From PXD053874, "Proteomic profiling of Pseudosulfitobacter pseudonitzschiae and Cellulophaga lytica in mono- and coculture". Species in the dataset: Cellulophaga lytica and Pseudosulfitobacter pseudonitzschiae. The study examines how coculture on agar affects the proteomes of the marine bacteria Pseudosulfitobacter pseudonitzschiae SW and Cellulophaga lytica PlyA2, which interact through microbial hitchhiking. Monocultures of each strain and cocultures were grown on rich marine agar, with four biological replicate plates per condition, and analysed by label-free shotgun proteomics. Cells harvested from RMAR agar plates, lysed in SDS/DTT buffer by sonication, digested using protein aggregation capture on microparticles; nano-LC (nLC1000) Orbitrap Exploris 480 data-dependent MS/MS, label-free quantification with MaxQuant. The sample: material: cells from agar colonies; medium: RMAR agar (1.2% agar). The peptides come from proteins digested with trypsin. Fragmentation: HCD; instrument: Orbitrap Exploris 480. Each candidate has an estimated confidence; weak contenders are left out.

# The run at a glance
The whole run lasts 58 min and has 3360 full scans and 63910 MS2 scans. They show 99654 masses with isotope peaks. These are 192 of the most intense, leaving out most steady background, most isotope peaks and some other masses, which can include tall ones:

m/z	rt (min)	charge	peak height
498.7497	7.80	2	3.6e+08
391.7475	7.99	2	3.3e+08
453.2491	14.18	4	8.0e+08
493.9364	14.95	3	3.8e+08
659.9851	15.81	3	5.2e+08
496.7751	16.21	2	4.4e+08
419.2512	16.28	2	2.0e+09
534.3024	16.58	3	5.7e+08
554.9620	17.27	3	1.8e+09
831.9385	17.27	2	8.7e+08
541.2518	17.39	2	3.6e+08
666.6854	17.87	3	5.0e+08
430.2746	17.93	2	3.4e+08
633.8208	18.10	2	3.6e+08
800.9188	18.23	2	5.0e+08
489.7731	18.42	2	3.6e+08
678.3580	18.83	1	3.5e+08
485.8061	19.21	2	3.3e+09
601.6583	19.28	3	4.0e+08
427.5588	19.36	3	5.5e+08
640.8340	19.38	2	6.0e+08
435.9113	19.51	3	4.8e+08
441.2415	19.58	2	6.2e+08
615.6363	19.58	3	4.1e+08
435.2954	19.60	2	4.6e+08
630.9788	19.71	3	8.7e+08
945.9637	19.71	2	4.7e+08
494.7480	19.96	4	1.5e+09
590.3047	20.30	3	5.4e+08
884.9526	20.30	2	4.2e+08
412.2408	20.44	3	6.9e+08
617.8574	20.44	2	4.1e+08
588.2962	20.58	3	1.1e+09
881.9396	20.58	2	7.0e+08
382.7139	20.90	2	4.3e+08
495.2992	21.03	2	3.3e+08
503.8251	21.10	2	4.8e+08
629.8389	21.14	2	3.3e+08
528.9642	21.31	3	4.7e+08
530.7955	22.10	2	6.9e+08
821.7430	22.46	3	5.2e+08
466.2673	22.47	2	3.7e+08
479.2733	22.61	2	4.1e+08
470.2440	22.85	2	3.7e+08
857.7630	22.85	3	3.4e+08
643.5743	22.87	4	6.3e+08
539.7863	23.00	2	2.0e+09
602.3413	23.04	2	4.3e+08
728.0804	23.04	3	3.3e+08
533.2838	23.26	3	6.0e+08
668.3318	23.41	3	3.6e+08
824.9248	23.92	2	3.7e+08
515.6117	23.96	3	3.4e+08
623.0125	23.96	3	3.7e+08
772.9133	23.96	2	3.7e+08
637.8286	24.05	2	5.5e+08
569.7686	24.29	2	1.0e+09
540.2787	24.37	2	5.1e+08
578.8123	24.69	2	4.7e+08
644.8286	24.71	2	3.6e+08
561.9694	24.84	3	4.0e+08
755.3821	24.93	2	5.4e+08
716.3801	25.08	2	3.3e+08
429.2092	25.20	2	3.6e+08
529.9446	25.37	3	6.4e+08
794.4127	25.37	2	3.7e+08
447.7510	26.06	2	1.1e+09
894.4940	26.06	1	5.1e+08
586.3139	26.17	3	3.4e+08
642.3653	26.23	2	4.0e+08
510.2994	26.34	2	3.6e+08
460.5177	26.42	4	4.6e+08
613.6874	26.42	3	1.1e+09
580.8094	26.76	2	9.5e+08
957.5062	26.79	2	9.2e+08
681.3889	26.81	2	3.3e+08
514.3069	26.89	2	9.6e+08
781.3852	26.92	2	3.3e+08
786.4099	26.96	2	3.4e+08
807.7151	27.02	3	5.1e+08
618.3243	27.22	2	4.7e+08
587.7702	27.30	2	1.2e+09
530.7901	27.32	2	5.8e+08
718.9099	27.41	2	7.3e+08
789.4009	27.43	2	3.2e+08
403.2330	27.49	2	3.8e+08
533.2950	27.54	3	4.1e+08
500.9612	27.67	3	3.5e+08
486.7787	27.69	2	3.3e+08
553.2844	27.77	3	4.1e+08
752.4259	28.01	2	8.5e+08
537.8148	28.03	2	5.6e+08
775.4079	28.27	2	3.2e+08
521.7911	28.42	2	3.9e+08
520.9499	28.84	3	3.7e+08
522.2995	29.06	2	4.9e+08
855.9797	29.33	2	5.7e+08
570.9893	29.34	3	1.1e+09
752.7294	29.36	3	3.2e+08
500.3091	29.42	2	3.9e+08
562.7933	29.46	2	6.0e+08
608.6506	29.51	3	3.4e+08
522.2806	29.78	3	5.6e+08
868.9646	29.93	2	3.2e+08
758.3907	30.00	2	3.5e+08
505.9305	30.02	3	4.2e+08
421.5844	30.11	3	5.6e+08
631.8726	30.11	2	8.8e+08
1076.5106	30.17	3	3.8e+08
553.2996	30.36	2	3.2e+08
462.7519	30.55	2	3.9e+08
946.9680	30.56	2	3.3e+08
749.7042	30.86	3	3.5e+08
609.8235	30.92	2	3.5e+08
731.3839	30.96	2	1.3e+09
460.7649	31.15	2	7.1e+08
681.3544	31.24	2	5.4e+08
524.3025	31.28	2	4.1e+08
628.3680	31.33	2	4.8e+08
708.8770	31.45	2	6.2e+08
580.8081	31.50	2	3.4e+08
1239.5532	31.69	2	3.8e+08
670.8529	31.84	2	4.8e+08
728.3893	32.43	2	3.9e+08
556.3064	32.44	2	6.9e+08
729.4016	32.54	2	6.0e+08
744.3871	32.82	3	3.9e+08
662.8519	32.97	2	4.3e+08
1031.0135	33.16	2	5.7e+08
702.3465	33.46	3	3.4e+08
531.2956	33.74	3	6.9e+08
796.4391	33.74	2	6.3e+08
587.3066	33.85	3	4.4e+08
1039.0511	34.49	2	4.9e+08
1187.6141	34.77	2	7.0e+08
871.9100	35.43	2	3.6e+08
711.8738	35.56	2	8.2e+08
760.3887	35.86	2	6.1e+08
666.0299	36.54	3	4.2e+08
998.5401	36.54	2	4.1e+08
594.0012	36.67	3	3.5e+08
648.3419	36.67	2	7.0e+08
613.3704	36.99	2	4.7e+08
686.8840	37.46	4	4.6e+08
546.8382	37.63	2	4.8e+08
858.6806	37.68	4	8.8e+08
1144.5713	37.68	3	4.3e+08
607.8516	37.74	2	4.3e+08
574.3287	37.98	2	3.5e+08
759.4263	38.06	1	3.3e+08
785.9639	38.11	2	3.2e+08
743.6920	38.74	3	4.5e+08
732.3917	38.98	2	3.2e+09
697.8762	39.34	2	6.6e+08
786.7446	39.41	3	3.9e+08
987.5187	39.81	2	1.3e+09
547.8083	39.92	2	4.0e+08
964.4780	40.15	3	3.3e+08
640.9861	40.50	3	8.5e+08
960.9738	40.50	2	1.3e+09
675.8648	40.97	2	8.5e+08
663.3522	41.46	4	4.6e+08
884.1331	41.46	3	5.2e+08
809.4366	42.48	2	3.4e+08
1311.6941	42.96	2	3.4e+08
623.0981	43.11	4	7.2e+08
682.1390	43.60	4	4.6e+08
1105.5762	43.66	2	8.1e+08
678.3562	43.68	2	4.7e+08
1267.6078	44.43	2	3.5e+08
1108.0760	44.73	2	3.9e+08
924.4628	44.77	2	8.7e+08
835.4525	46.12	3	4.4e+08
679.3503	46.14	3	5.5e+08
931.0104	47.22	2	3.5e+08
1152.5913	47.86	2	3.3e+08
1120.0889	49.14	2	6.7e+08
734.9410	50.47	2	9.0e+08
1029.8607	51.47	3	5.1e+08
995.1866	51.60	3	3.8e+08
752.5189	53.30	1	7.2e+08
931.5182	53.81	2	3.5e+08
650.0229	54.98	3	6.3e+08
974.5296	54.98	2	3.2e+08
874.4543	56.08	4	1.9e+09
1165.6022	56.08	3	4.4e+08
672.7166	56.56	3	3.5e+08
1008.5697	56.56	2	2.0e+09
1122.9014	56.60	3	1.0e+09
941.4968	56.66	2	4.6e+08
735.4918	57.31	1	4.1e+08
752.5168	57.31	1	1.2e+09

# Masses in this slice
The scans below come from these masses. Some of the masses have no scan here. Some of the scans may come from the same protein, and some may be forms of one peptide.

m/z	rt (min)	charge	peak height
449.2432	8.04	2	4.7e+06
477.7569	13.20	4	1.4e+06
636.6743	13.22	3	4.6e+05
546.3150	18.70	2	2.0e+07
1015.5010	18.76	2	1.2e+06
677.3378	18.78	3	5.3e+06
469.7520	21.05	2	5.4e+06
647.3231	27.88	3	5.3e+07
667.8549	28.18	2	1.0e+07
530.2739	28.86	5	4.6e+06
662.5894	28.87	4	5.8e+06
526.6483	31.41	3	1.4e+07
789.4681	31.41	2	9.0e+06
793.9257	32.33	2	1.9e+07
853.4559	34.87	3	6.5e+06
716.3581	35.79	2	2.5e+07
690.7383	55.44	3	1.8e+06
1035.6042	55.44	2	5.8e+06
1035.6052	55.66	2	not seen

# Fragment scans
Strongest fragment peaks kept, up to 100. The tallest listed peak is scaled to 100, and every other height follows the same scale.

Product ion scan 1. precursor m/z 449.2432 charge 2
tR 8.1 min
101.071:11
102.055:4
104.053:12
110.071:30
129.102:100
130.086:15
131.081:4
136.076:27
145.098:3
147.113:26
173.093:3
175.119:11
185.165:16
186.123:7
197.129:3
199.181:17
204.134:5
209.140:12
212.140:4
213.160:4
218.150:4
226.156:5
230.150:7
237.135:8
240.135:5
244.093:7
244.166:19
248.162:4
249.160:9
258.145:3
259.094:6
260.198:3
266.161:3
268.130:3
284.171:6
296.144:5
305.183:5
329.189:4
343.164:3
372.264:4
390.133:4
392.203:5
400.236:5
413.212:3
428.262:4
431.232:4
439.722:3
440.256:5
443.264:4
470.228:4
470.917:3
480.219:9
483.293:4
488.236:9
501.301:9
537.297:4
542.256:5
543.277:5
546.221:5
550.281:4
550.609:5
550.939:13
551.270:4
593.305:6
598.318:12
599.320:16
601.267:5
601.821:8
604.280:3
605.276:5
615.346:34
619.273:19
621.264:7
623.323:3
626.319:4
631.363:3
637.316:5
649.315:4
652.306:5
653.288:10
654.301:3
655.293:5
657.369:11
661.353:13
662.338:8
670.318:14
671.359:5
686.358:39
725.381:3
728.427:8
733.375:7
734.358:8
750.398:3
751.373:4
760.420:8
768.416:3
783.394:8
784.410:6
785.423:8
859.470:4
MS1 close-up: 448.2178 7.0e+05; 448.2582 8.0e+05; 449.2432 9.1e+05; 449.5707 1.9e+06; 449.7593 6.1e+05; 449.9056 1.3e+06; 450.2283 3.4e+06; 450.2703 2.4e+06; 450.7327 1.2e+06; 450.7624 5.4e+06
Peptide candidates:
#1 HVDQLSAK: firm
Matched peaks:
- imm(Q), 101.071
- imm(H), 110.071
- y1-H2O+, 129.102
- y1-NH3+, 130.086
- y1+, 147.113
- a2+, 209.140
- y2+, 218.150
- b2+, 237.135
- y3+, 305.183
- b4+, 480.219
- b5+, 593.305
- y6+, 661.353
- b7+, 751.373
- y7+, 760.420
Apparently also in the isolation window: TKEEMINEKPK, 3+, precursor 449.57. Ions: b2+ 230.150, y2+ 244.166, y3+ 372.264, b4+ 488.236, y4+ 501.301, y5+ 615.346, b5+ 619.273, y6+ 728.427, y7+ 859.470

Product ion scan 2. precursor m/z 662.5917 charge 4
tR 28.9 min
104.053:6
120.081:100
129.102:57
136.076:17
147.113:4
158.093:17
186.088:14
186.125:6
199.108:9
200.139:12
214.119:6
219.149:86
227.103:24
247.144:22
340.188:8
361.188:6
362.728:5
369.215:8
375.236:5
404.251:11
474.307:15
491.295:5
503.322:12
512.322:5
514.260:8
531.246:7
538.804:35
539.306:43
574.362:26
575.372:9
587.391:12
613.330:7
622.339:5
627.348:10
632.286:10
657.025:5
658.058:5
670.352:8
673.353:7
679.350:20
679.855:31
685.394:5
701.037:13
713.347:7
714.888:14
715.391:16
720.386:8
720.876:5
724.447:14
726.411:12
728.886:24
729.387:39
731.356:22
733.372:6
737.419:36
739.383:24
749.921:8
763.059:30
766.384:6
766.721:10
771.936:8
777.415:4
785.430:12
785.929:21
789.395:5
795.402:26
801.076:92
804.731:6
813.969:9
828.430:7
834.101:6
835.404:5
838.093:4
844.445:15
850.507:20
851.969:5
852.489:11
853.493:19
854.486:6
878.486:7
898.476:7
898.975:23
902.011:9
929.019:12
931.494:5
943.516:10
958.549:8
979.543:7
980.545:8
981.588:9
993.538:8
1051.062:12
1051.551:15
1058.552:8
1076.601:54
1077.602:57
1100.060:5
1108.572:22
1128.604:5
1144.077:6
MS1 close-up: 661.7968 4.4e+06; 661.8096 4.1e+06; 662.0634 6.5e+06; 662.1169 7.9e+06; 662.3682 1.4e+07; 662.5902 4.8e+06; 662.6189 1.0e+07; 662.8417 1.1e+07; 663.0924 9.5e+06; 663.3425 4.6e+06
Peptide candidates:
#1 FVNADDETEKEQFLKEHIVSLR: firm
Matched peaks:
- imm(F), 120.081
- y1-NH3+, 158.093
- a2+, 219.149
- b2+, 247.144
- b3+, 361.188
- y6++, 362.728
- y3+, 375.236
- y4+, 474.307
- y8++, 491.295
- y5+, 587.391
- y11++, 685.394
- y17+++, 701.037
- y6+, 724.447
- y18+++, 739.383
- y12++, 749.921
- y19+++, 763.059
- y20+++, 801.076
- y13++, 813.969
- y21+++, 834.101
- y7+, 853.493
- y14++, 878.486
- y15++, 929.019
- y8+, 981.588
- y16++, 993.538
- y17++, 1051.062
- y18-NH3++, 1100.060
- y18++, 1108.572
- y19++, 1144.077

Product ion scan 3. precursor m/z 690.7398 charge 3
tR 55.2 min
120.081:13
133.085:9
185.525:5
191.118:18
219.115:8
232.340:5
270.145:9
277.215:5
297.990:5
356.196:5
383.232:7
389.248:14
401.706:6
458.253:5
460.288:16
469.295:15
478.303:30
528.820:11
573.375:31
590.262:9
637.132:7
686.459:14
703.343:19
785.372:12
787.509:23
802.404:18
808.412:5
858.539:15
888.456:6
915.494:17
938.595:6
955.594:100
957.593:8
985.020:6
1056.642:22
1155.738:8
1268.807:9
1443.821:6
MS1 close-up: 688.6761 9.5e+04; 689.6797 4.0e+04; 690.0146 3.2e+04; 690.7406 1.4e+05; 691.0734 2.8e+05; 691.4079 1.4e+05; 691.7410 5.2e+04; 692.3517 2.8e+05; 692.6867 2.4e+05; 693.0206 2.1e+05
Peptide candidates:
#1 AFEQNIVIVTPATLLATLR: firm
Matched peaks:
- imm(F), 120.081
- a2+, 191.118
- b2+, 219.115
- internal TPA, 270.145
- internal QNI, 356.196
- internal PATL, 383.232
- y3+, 389.248
- y4+, 460.288
- y9-H2O++, 469.295
- y9++, 478.303
- y10++, 528.820
- y5+, 573.375
- b5+, 590.262
- y6+, 686.459
- b6+, 703.343
- b7-NH3+, 785.372
- y7+, 787.509
- b7+, 802.404
- y8+, 858.539
- b8+, 915.494
- y9+, 955.594
- y10+, 1056.642
- y12+, 1268.807

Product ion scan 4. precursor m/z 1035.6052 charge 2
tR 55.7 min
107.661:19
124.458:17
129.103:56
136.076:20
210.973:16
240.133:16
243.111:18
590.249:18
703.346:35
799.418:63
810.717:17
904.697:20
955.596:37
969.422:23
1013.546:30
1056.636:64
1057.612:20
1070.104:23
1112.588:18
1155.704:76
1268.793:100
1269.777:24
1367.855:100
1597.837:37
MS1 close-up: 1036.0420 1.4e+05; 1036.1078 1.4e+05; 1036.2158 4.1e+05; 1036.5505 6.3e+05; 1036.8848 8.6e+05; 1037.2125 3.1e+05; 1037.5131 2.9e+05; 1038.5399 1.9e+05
The same neutral mass as scan 3, in a different charge state and at about the same time. The peaks in common include scan 3's b5+, b6+, y9+, y10+ and y12+.
Peptide candidates:
#1 AFEQNIVIVTPATLLATLR: good
Matched peaks:
- b5+, 590.249
- b6+, 703.346
- y9+, 955.596
- y10+, 1056.636
- y11+, 1155.704
- y12+, 1268.793
- y13+, 1367.855

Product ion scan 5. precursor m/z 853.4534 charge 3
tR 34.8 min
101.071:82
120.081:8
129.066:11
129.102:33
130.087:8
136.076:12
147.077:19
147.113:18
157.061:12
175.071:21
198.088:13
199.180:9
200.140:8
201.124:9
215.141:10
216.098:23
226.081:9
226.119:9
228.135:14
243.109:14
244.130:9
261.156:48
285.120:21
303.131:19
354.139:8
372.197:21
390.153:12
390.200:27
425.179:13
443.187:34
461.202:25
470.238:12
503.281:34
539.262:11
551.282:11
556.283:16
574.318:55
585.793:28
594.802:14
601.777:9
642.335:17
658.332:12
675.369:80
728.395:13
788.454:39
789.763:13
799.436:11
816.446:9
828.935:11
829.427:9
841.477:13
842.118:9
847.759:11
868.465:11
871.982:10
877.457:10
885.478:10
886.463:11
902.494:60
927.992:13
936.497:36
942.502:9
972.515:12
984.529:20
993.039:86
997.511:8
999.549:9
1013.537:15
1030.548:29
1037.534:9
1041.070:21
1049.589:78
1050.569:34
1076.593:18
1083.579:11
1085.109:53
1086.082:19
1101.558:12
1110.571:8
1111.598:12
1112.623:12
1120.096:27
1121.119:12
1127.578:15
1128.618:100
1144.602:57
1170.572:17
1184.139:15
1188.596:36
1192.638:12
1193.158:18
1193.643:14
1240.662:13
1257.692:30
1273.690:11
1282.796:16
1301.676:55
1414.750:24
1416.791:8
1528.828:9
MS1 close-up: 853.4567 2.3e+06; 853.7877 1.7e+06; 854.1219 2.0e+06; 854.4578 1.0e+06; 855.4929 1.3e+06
Peptide candidates:
#1 SSQSAILERESILNQNLTALENK: firm
Matched peaks:
- imm(Q), 101.071
- y1-H2O+, 129.102
- y1-NH3+, 130.087
- a2+, 147.077
- y1+, 147.113
- b2-H2O+, 157.061
- b2+, 175.071
- internal SQ-H2O, 198.088
- internal LN-CO, 200.140
- internal SI, 201.124
- internal LT, 215.141
- internal SQ, 216.098
- internal LN, 228.135
- internal NQ, 243.109
- y2-NH3+, 244.130
- y2+, 261.156
- b3-H2O+, 285.120
- b3+, 303.131
- y3+, 390.200
- b5-H2O+, 443.187
- b5+, 461.202
- internal LNQN, 470.238
- y4+, 503.281
- b10++, 551.282
- b6-H2O+, 556.283
- y5+, 574.318
- b11-H2O++, 585.793
- b11++, 594.802
- b12-H2O++, 642.335
- y6-NH3+, 658.332
- y6+, 675.369
- y7+, 788.454
- b15++, 828.935
- y15++, 871.982
- b16-NH3++, 877.457
- y8-NH3+, 885.478
- y8+, 902.494
- y16-NH3++, 927.992
- y16++, 936.497
- b17++, 942.502
- b9+, 972.515
- y17-NH3++, 984.529
- y17++, 993.039
- y9-NH3+, 1013.537
- y9+, 1030.548
- y18-NH3++, 1041.070
- y18++, 1049.589
- y19-NH3++, 1076.593
- y19++, 1085.109
- b10+, 1101.558
- y20-NH3++, 1120.096
- y10-NH3+, 1127.578
- y20++, 1128.618
- y10+, 1144.602
- b11-H2O+, 1170.572
- y21-NH3++, 1184.139
- b11+, 1188.596
- y21++, 1192.638
- y11-NH3+, 1240.662
- y11+, 1257.692
- b12+, 1301.676
- b13+, 1414.750

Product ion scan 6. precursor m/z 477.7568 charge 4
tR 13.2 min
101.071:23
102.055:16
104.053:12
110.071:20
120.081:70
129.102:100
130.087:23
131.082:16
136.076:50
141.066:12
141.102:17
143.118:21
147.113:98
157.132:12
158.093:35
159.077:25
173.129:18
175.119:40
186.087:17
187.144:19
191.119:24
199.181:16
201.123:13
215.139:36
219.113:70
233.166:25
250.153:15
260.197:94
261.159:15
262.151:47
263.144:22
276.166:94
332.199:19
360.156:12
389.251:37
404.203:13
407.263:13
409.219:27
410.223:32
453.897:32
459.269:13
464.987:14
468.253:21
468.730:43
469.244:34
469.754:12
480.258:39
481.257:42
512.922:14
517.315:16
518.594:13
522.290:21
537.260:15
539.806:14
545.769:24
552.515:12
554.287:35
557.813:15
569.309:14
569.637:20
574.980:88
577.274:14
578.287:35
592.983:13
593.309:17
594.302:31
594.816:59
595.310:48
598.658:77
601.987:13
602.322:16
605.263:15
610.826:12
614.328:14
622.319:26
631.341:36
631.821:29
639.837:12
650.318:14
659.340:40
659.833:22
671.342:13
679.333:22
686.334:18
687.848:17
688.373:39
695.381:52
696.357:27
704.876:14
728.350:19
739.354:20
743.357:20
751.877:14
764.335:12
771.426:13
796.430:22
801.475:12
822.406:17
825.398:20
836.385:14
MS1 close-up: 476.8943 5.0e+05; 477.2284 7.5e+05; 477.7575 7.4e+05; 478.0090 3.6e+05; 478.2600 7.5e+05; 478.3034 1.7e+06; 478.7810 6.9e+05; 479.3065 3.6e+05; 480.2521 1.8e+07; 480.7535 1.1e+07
Peptide candidates:
#1 NALREEKEHLGNQITR: firm
Matched peaks:
- imm(Q), 101.071
- imm(E), 102.055
- imm(H), 110.071
- a2+, 158.093
- y1+, 175.119
- b2+, 186.087
- y4-H2O++, 250.153
- y2+, 276.166
- y3+, 389.251
- y4+, 517.315
- b9-NH3++, 545.769
- b9++, 554.287
- y14+++, 574.980
- y15+++, 598.658
- b10++, 610.826
- y5-NH3+, 614.328
- y6-NH3+, 671.342
- b12-NH3++, 687.848
- y6+, 688.373
- b12++, 696.357
- b13-NH3++, 751.877
- y13-H2O++, 796.430

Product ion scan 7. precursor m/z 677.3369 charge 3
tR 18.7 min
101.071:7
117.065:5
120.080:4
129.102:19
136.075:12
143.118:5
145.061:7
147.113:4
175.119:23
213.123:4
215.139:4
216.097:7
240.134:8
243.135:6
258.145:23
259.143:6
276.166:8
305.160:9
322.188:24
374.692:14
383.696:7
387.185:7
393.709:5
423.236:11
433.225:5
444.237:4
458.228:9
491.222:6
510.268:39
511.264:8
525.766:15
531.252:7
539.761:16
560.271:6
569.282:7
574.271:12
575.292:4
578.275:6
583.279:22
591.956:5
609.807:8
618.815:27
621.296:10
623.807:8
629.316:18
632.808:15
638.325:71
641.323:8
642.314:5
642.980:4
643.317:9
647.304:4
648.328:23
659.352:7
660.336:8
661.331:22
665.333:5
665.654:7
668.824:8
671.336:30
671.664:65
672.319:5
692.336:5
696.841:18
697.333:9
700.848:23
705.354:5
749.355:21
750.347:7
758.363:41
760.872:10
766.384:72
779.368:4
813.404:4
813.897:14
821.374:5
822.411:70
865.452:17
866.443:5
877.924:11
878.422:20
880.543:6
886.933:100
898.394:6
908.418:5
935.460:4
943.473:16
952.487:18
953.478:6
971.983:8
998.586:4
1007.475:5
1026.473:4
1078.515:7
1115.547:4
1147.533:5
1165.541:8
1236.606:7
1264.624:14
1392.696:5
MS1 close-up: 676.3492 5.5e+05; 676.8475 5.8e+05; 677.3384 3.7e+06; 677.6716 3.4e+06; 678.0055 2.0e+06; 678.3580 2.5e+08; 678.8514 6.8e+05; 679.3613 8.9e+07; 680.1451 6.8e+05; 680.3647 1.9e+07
Peptide candidates:
#1 SGLEKDREYSVQQSFTR: firm
Matched peaks:
- imm(Q), 101.071
- a2+, 117.065
- imm(F), 120.080
- imm(Y), 136.075
- b2+, 145.061
- y1+, 175.119
- internal LE-CO, 215.139
- internal QS, 216.097
- b3-H2O+, 240.134
- internal LE, 243.135
- b3+, 258.145
- y2-NH3+, 259.143
- y2+, 276.166
- y6-H2O++, 374.692
- y6++, 383.696
- b4+, 387.185
- b7++, 393.709
- y3+, 423.236
- y7++, 433.225
- b8++, 458.228
- internal QQSF, 491.222
- y4+, 510.268
- b9-NH3++, 531.252
- b9++, 539.761
- b10-H2O++, 574.271
- b10++, 583.279
- y5-NH3+, 621.296
- b11-H2O++, 623.807
- y15+++, 629.316
- b11++, 632.808
- y5+, 638.325
- y16+++, 648.328
- precursor-H2O+++, 671.336
- precursor-NH3+++, 671.664
- y11-NH3++, 692.336
- b12++, 696.841
- y11++, 700.848
- y6-NH3+, 749.355
- y12++, 758.363
- b13++, 760.872
- y6+, 766.384
- y13-H2O++, 813.404
- y13-NH3++, 813.897
- y13++, 822.411
- y7+, 865.452
- b15++, 877.924
- y14-NH3++, 878.422
- y14++, 886.933
- y8-NH3+, 935.460
- y15++, 943.473
- y8+, 952.487
- y16++, 971.983
- b9+, 1078.515
- y9+, 1115.547
- b10-H2O+, 1147.533
- b10+, 1165.541
- b11+, 1264.624

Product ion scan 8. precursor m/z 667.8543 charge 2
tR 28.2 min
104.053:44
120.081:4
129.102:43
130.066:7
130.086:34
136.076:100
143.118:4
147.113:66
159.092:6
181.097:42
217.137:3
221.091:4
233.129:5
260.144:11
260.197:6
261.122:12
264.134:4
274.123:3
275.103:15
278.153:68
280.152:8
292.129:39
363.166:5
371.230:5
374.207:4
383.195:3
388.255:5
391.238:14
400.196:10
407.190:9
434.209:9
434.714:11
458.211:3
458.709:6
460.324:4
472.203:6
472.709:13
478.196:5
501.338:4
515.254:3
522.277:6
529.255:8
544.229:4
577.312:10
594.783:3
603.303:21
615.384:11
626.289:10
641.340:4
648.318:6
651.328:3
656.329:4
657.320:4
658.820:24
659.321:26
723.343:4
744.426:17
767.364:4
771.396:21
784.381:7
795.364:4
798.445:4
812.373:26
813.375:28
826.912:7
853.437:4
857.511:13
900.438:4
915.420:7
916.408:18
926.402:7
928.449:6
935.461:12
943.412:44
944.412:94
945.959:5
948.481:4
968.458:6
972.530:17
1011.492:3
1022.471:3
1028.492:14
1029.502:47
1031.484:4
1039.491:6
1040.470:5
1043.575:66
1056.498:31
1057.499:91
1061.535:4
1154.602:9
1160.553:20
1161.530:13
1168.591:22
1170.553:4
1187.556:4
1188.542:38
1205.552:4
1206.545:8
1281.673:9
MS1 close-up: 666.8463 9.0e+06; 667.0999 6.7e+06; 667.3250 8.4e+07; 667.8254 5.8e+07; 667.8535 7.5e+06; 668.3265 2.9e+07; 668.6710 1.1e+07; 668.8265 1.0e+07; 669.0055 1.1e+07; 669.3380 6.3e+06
Peptide candidates:
#1 YQADIENLQLK: firm
Matched peaks:
- y1-H2O+, 129.102
- y1-NH3+, 130.086
- imm(Y), 136.076
- y1+, 147.113
- y2+, 260.197
- a2+, 264.134
- b2-H2O+, 274.123
- b2-NH3+, 275.103
- b2+, 292.129
- b3+, 363.166
- y3-NH3+, 371.230
- y3+, 388.255
- internal DIEN, 472.203
- b4+, 478.196
- y4+, 501.338
- y10-H2O++, 577.312
- y5+, 615.384
- y6+, 744.426
- y7+, 857.511
- y8+, 972.530
- y9+, 1043.575
- b9-H2O+, 1057.499
- y10-NH3+, 1154.602
Apparently also in the isolation window: ENRPEWMIMK, 2+, precursor 667.33. Ions: y2+ 278.153, y3+ 391.238, b3+ 400.196, y4+ 522.277, b5+ 626.289, b6+ 812.373, b7+ 943.412, b8+ 1056.498

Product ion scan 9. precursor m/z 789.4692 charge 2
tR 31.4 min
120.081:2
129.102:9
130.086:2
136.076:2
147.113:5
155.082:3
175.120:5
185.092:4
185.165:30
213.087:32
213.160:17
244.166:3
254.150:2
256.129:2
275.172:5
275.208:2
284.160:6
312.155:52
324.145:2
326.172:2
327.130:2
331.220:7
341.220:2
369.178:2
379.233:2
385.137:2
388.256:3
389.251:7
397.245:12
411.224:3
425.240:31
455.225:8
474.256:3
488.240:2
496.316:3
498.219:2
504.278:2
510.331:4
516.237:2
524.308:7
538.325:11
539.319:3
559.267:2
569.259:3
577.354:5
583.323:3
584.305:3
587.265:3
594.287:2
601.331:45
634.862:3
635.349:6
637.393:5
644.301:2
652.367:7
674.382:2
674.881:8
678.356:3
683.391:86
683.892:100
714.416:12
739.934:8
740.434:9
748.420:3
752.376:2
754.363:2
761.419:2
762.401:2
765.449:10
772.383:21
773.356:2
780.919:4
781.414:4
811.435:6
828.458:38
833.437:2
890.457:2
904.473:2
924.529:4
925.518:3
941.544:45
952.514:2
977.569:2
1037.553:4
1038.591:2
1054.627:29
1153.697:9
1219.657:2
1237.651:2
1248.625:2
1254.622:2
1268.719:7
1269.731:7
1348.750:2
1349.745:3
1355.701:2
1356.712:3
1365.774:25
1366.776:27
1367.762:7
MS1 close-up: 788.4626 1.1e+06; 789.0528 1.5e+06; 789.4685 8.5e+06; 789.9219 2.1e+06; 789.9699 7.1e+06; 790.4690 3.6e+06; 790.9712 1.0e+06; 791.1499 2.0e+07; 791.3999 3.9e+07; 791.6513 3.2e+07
Peptide candidates:
#1 VLPDVIINLPDNKK: firm
Matched peaks:
- y1-H2O+, 129.102
- y1-NH3+, 130.086
- y1+, 147.113
- internal PD-CO, 185.092
- a2+, 185.165
- internal PD, 213.087
- b2+, 213.160
- y2+, 275.208
- internal PDV, 312.155
- internal LPD, 326.172
- internal PDN, 327.130
- internal IIN, 341.220
- y3+, 389.251
- a4+, 397.245
- b4+, 425.240
- internal PDNK, 455.225
- a5+, 496.316
- y4+, 504.278
- b5+, 524.308
- internal PDVII, 538.325
- y10++, 577.354
- y5-H2O+, 583.323
- y5-NH3+, 584.305
- y5+, 601.331
- y11++, 634.862
- b6+, 637.393
- internal PDVIIN, 652.367
- y12-H2O++, 674.382
- y12-NH3++, 674.881
- y12++, 683.391
- y12++ isotope, 683.892
- y6+, 714.416
- y13++, 739.934
- y13++ isotope, 740.434
- y7-NH3+, 811.435
- y7+, 828.458
- y8+, 941.544
- y9+, 1054.627
- y10+, 1153.697
- y11+, 1268.719
- y11+ isotope, 1269.731
- y12-NH3+, 1348.750
- y12-NH3+ isotope, 1349.745
- y12+, 1365.774
- y12+ isotope, 1366.776

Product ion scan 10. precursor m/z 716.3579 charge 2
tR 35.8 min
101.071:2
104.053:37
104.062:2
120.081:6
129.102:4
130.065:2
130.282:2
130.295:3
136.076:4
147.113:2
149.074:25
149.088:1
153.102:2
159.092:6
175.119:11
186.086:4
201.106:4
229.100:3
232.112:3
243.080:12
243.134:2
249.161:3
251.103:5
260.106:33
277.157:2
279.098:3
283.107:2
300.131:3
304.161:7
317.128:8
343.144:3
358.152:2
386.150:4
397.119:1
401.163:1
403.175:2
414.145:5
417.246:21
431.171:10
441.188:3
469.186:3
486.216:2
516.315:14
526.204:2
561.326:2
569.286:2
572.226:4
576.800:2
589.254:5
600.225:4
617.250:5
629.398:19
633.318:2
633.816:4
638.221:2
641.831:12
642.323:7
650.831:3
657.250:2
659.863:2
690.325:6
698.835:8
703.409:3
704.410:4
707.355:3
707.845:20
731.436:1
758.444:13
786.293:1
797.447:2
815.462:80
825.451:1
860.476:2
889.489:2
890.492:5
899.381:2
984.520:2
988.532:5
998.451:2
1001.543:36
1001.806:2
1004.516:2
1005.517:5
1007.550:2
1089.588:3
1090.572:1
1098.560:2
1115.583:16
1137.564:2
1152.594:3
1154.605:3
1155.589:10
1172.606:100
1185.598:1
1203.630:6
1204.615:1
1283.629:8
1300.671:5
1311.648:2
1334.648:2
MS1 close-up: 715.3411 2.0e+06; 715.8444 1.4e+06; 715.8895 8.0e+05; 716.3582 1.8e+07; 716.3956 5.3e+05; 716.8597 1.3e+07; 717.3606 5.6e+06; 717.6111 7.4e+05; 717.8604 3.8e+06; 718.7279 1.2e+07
Peptide candidates:
#1 MQGNWGELVLER: firm
Matched peaks:
- imm(Q), 101.071
- imm(M), 104.053
- imm(W), 159.092
- y1+, 175.119
- internal QG, 186.086
- a2+, 232.112
- b2-NH3+, 243.080
- internal EL, 243.134
- b2+, 260.106
- internal QGN, 300.131
- y2+, 304.161
- b3+, 317.128
- internal GNW, 358.152
- a4+, 403.175
- b4-NH3+, 414.145
- y3+, 417.246
- b4+, 431.171
- y4+, 516.315
- a5+, 589.254
- b5-NH3+, 600.225
- b5+, 617.250
- y5+, 629.398
- y11-H2O++, 641.831
- y11-NH3++, 642.323
- y11++, 650.831
- b6-NH3+, 657.250
- precursor-H2O++, 707.355
- precursor-NH3++, 707.845
- y6+, 758.444
- b7-NH3+, 786.293
- y7-H2O+, 797.447
- y7+, 815.462
- y8-NH3+, 984.520
- y8+, 1001.543
- y9-NH3+, 1098.560
- y9+, 1115.583
- y10-H2O+, 1154.605
- y10-NH3+, 1155.589
- y10+, 1172.606
- y11-NH3+, 1283.629
- y11+, 1300.671

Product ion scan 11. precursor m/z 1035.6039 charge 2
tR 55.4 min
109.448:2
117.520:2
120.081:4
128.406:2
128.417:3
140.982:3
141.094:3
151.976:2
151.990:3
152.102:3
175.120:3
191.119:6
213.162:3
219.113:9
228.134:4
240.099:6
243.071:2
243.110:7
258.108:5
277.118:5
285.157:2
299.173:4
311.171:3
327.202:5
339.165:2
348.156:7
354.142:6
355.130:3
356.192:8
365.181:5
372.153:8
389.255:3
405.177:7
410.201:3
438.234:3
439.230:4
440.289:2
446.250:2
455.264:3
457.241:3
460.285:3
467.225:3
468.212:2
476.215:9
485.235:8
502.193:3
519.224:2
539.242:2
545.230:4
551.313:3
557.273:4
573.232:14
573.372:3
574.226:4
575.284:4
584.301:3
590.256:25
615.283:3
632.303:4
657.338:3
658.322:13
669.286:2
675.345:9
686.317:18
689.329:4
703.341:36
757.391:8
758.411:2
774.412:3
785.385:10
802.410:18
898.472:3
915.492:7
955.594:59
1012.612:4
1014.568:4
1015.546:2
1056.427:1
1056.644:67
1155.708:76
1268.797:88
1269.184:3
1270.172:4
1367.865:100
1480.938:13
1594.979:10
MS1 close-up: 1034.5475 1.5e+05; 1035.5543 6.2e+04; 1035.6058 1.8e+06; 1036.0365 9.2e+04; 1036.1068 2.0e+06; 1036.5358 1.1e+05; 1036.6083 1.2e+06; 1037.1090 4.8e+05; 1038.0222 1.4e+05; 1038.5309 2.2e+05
The same precursor as scan 4 and at about the same time. Recurring here: scan 4's b5+, b6+, y9+, y10+, y11+, y12+ and y13+.
Peptide candidates:
#1 AFEQNIVIVTPATLLATLR: firm
Matched peaks:
- imm(F), 120.081
- y1+, 175.120
- a2+, 191.119
- internal IV, 213.162
- b2+, 219.113
- internal NI, 228.134
- internal EQ-H2O, 240.099
- internal QN, 243.110
- internal EQ, 258.108
- internal FE, 277.118
- internal NIV, 327.202
- b3+, 348.156
- internal EQN-H2O, 354.142
- internal QNI, 356.192
- internal EQN, 372.153
- y3+, 389.255
- internal FEQ, 405.177
- internal NIVI, 440.289
- internal QNIV, 455.264
- y4+, 460.285
- b4+, 476.215
- internal EQNI, 485.235
- b5-NH3+, 573.232
- y5+, 573.372
- b5+, 590.256
- a6+, 675.345
- b6-NH3+, 686.317
- b6+, 703.341
- a7+, 774.412
- b7-NH3+, 785.385
- b7+, 802.410
- b8-NH3+, 898.472
- b8+, 915.492
- y9+, 955.594
- b9+, 1014.568
- y10+, 1056.644
- y11+, 1155.708
- y12+, 1268.797
- y13+, 1367.865
- y14+, 1480.938
- y15+, 1594.979

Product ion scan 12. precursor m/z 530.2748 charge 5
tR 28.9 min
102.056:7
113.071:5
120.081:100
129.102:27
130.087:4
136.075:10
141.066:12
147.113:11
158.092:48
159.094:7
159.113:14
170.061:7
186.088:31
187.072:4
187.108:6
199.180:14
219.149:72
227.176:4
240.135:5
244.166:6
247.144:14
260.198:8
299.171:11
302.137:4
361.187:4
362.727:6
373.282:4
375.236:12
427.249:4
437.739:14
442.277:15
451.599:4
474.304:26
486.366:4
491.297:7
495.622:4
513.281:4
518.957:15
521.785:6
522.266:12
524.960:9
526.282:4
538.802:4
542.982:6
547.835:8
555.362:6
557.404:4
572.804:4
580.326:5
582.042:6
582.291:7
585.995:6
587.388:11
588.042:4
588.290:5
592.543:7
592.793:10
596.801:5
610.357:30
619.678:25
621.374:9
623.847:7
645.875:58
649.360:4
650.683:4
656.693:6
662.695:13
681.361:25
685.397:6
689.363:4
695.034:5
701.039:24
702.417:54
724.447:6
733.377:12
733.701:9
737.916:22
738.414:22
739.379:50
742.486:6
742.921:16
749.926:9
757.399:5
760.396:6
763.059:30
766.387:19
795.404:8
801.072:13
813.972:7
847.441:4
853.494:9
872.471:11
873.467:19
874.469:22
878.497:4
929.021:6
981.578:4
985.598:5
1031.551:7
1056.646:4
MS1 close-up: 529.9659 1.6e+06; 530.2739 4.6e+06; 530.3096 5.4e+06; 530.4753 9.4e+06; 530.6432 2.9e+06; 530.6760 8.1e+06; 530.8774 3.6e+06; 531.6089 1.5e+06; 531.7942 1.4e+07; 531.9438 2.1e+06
Same neutral mass as scan 2, at another charge and at about the same time. The peaks in common include scan 2's y12++, y13++, y14++, y15++, y17+++, y18+++, y19+++ and y20+++.
Peptide candidates:
#1 FVNADDETEKEQFLKEHIVSLR: firm
Matched peaks:
- imm(E), 102.056
- imm(F), 120.081
- y1-NH3+, 158.092
- y1-NH3+ isotope, 159.094
- internal VS-CO, 159.113
- internal NA, 186.088
- internal AD, 187.072
- internal VS, 187.108
- a2+, 219.149
- b2+, 247.144
- b3+, 361.187
- y6++, 362.727
- y3+, 375.236
- y7++, 427.249
- y4+, 474.304
- y8++, 491.297
- y13+++, 542.982
- y9++, 547.835
- y14+++, 585.995
- y5+, 587.388
- y15+++, 619.678
- y10++, 621.374
- y16+++, 662.695
- y11++, 685.397
- y17+++, 701.039
- y6+, 724.447
- y18+++, 739.379
- y12++, 749.926
- y19+++, 763.059
- y20+++, 801.072
- y13++, 813.972
- y7+, 853.494
- y14++, 878.497
- y15++, 929.021
- y8+, 981.578

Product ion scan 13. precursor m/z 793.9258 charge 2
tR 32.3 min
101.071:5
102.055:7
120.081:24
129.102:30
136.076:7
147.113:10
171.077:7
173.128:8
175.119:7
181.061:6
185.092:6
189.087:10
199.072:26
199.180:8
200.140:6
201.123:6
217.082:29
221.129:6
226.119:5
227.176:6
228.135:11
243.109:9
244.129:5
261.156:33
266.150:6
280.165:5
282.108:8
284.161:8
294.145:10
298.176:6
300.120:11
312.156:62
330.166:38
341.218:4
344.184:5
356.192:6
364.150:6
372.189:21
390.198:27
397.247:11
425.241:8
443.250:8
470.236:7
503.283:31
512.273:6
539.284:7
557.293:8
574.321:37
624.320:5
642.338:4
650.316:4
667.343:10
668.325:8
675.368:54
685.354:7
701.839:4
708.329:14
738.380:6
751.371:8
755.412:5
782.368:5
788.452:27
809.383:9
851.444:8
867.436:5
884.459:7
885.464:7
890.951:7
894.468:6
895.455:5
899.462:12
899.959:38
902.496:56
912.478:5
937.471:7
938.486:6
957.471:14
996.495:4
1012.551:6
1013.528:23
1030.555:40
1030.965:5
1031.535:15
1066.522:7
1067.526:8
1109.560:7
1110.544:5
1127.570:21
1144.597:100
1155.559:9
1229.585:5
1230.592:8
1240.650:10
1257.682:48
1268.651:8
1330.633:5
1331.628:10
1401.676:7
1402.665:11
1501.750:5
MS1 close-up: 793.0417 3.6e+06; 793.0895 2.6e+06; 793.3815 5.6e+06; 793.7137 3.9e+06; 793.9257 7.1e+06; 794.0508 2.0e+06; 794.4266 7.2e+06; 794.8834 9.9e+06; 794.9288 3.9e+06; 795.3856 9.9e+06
Relative to scan 5, this peptide measures about 971.50 Da lighter. Shared peaks include scan 5's y4+, y5+, y6+, y7+, y8+, y9+, y10+ and y11+. Moved by the same mass: scan 5's b12+ to 330.166 (b3+ here), b13+ to 443.250 (b4+ here).
Peptide candidates:
#1 ESILNQNLTALENK: firm
Matched peaks:
- imm(Q), 101.071
- a1+, 102.055
- y1-H2O+, 129.102
- y1+, 147.113
- internal SI-CO, 173.128
- a2+, 189.087
- b2-H2O+, 199.072
- internal IL-CO, 199.180
- internal LN-CO, 200.140
- internal SI, 201.123
- b2+, 217.082
- internal IL, 227.176
- internal LN, 228.135
- internal NQ, 243.109
- y2-NH3+, 244.129
- y2+, 261.156
- b3-H2O+, 312.156
- b3+, 330.166
- internal ILN, 341.218
- internal LNQ, 356.192
- y3-H2O+, 372.189
- y3+, 390.198
- b4-H2O+, 425.241
- b4+, 443.250
- internal LNQN, 470.236
- y4+, 503.283
- b5-H2O+, 539.284
- b5+, 557.293
- y5+, 574.321
- b6-H2O+, 667.343
- b6-NH3+, 668.325
- y6+, 675.368
- b6+, 685.354
- b7-NH3+, 782.368
- y7+, 788.452
- y8-NH3+, 885.464
- b8-H2O+, 894.468
- b8-NH3+, 895.455
- y8+, 902.496
- b8+, 912.478
- b9-NH3+, 996.495
- y9-H2O+, 1012.551
- b9+, 1013.528
- y9+, 1030.555
- y10-NH3+, 1127.570
- y10+, 1144.597
- y11-NH3+, 1240.650
- y11+, 1257.682
Apparently also in the isolation window: ESTFDPSIVATYEKTPSSFDR, 3+, precursor 793.05. Ions: y1+ 175.119, y6+ 708.329, y7+ 809.383, y8+ 937.471, y9+ 1066.522, y10+ 1229.585, y11+ 1330.633

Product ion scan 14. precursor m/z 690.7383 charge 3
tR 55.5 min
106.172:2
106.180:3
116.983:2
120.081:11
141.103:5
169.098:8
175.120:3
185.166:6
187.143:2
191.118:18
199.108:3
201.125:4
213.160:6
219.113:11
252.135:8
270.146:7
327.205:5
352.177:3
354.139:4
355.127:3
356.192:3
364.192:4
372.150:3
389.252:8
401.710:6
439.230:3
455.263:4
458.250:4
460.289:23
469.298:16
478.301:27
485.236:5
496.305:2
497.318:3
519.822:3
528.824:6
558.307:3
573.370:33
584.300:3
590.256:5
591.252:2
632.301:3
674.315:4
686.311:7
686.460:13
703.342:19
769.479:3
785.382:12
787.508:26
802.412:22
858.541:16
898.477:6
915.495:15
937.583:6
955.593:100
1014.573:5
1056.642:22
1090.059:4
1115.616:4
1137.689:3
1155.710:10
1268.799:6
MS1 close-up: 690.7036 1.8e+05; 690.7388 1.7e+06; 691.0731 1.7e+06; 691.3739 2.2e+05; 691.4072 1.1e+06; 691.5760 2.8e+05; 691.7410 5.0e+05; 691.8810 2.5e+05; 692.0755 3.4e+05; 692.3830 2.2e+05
The same neutral mass as scan 11, at another charge and at about the same time. The peaks in common include scan 11's y1+, y3+, y4+, y5+, y9+, y10+, y11+ and y12+.
Peptide candidates:
#1 AFEQNIVIVTPATLLATLR: firm
Matched peaks:
- imm(F), 120.081
- internal PA-CO, 141.103
- internal PA, 169.098
- y1+, 175.120
- internal IV-CO, 185.166
- a2+, 191.118
- internal TP, 199.108
- internal VT, 201.125
- internal IV, 213.160
- b2+, 219.113
- internal TPA-H2O, 252.135
- internal TPA, 270.146
- internal NIV, 327.205
- internal EQN-H2O, 354.139
- internal QNI, 356.192
- internal EQN, 372.150
- y3+, 389.252
- internal QNIV, 455.263
- y4+, 460.289
- y9-H2O++, 469.298
- y9++, 478.301
- internal EQNI, 485.236
- y10-H2O++, 519.822
- y10++, 528.824
- y5+, 573.370
- b5+, 590.256
- b6-NH3+, 686.311
- y6+, 686.460
- b6+, 703.342
- b7-NH3+, 785.382
- y7+, 787.508
- b7+, 802.412
- y8+, 858.541
- b8-NH3+, 898.477
- b8+, 915.495
- y9-H2O+, 937.583
- y9+, 955.593
- b9+, 1014.573
- y10+, 1056.642
- b10+, 1115.616
- y11-H2O+, 1137.689
- y11+, 1155.710
- y12+, 1268.799

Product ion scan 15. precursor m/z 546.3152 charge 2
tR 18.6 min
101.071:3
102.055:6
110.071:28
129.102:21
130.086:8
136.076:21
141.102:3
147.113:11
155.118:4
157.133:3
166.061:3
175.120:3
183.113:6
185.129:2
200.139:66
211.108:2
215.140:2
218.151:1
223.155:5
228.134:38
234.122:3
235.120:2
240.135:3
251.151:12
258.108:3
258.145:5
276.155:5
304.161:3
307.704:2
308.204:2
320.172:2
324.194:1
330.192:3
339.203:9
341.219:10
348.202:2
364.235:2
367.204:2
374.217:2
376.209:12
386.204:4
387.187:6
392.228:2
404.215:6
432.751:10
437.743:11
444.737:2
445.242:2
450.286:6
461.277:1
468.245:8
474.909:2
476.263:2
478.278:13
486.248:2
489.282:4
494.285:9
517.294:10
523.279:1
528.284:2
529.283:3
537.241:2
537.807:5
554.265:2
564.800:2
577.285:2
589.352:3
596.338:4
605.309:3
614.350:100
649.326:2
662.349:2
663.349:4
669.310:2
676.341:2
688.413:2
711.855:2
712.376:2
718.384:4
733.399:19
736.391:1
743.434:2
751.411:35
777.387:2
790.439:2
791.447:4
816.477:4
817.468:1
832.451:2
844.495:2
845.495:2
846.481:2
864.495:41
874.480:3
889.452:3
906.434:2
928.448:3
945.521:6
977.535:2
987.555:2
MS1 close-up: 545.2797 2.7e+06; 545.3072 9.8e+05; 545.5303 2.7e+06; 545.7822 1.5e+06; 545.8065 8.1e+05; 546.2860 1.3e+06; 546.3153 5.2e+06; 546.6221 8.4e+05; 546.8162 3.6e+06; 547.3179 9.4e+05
Peptide candidates:
#1 NILHPLQEK: firm
Matched peaks:
- imm(Q), 101.071
- imm(E), 102.055
- imm(H), 110.071
- y1-H2O+, 129.102
- y1-NH3+, 130.086
- y1+, 147.113
- a2+, 200.139
- b2-NH3+, 211.108
- internal LH-CO, 223.155
- b2+, 228.134
- internal HP, 235.120
- internal LH, 251.151
- internal QE, 258.108
- y2-H2O+, 258.145
- y2+, 276.155
- b3-NH3+, 324.194
- internal PLQ, 339.203
- b3+, 341.219
- internal LHP, 348.202
- internal ILH, 364.235
- y6-H2O++, 367.204
- y6++, 376.209
- y3-H2O+, 386.204
- y3-NH3+, 387.187
- y3+, 404.215
- y7++, 432.751
- a4+, 450.286
- internal PLQE, 468.245
- internal HPLQ, 476.263
- b4+, 478.278
- y4+, 517.294
- precursor-NH3++, 537.807
- y5-H2O+, 596.338
- y5+, 614.350
- b6+, 688.413
- y6-H2O+, 733.399
- y6+, 751.411
- b7+, 816.477
- y7-H2O+, 846.481
- y7+, 864.495
- b8+, 945.521

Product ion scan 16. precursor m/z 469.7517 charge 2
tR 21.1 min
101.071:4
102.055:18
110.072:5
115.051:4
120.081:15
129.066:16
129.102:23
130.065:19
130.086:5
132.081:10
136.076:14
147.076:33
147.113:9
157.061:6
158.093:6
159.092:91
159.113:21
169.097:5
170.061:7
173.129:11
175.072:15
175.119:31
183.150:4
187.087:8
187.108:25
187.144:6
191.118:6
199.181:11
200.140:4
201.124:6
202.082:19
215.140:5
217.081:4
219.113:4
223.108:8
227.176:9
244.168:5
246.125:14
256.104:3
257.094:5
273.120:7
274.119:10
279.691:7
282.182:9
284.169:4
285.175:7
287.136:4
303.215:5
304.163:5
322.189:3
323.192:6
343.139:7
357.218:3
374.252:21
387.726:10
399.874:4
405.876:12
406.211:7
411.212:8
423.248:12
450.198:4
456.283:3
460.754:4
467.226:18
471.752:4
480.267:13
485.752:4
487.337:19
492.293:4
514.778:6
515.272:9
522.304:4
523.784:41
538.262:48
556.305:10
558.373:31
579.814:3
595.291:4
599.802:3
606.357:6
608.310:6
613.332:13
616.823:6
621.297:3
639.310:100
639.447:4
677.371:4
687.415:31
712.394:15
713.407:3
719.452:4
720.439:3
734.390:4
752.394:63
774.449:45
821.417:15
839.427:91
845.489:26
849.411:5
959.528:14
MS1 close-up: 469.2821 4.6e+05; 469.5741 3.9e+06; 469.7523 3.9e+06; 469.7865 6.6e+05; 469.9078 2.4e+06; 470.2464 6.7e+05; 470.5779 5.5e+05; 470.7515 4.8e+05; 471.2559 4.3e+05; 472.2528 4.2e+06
Peptide candidates:
#1 VSLTAYER: firm
Matched peaks:
- imm(E), 102.055
- imm(Y), 136.076
- y1-NH3+, 158.093
- a2+, 159.113
- b2-H2O+, 169.097
- y1+, 175.119
- b2+, 187.108
- b3-H2O+, 282.182
- y2-NH3+, 287.136
- y2+, 304.163
- y7-H2O++, 411.212
- y3-NH3+, 450.198
- y3+, 467.226
- y4+, 538.262
- y5-H2O+, 621.297
- y5+, 639.310
- y6-H2O+, 734.390
- y6+, 752.394
- y7-H2O+, 821.417
- y7+, 839.427

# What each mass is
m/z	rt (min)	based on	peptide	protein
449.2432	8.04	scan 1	HVDQLSAK	RmuC-domain protein (F0RGG7)
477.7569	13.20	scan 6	NALREEKEHLGNQITR	RmuC-domain protein (F0RGG7)
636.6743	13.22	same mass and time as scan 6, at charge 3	NALREEKEHLGNQITR	RmuC-domain protein (F0RGG7)
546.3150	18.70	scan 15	NILHPLQEK	RmuC-domain protein (F0RGG7)
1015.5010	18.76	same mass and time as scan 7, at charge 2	SGLEKDREYSVQQSFTR	RmuC-domain protein (F0RGG7)
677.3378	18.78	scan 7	SGLEKDREYSVQQSFTR	RmuC-domain protein (F0RGG7)
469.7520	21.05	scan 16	VSLTAYER	RmuC-domain protein (F0RGG7)
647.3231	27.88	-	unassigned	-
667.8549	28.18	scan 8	YQADIENLQLK	RmuC-domain protein (F0RGG7)
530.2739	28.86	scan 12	FVNADDETEKEQFLKEHIVSLR	RmuC-domain protein (F0RGG7)
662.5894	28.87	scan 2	FVNADDETEKEQFLKEHIVSLR	RmuC-domain protein (F0RGG7)
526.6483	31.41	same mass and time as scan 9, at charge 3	VLPDVIINLPDNKK	RmuC-domain protein (F0RGG7)
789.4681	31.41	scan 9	VLPDVIINLPDNKK	RmuC-domain protein (F0RGG7)
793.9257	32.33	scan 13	ESILNQNLTALENK	RmuC-domain protein (F0RGG7)
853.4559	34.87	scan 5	SSQSAILERESILNQNLTALENK	RmuC-domain protein (F0RGG7)
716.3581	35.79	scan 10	MQGNWGELVLER	RmuC-domain protein (F0RGG7)
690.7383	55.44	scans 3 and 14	AFEQNIVIVTPATLLATLR	RmuC-domain protein (F0RGG7)
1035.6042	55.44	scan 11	AFEQNIVIVTPATLLATLR	RmuC-domain protein (F0RGG7)
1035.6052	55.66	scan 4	AFEQNIVIVTPATLLATLR	RmuC-domain protein (F0RGG7)

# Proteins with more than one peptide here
- Scans 1, 2, 3, 4, 5, 6, 7, 8, 9, 10, 11, 12, 13, 14, 15 and 16: 12 peptides of RmuC-domain protein (Celly_0157, F0RGG7). These scans cover residues 32-54, 63-89, 133-141, 194-205, 210-226, 232-245, 252-281, 283-290 and 328-346 of its 443 residues.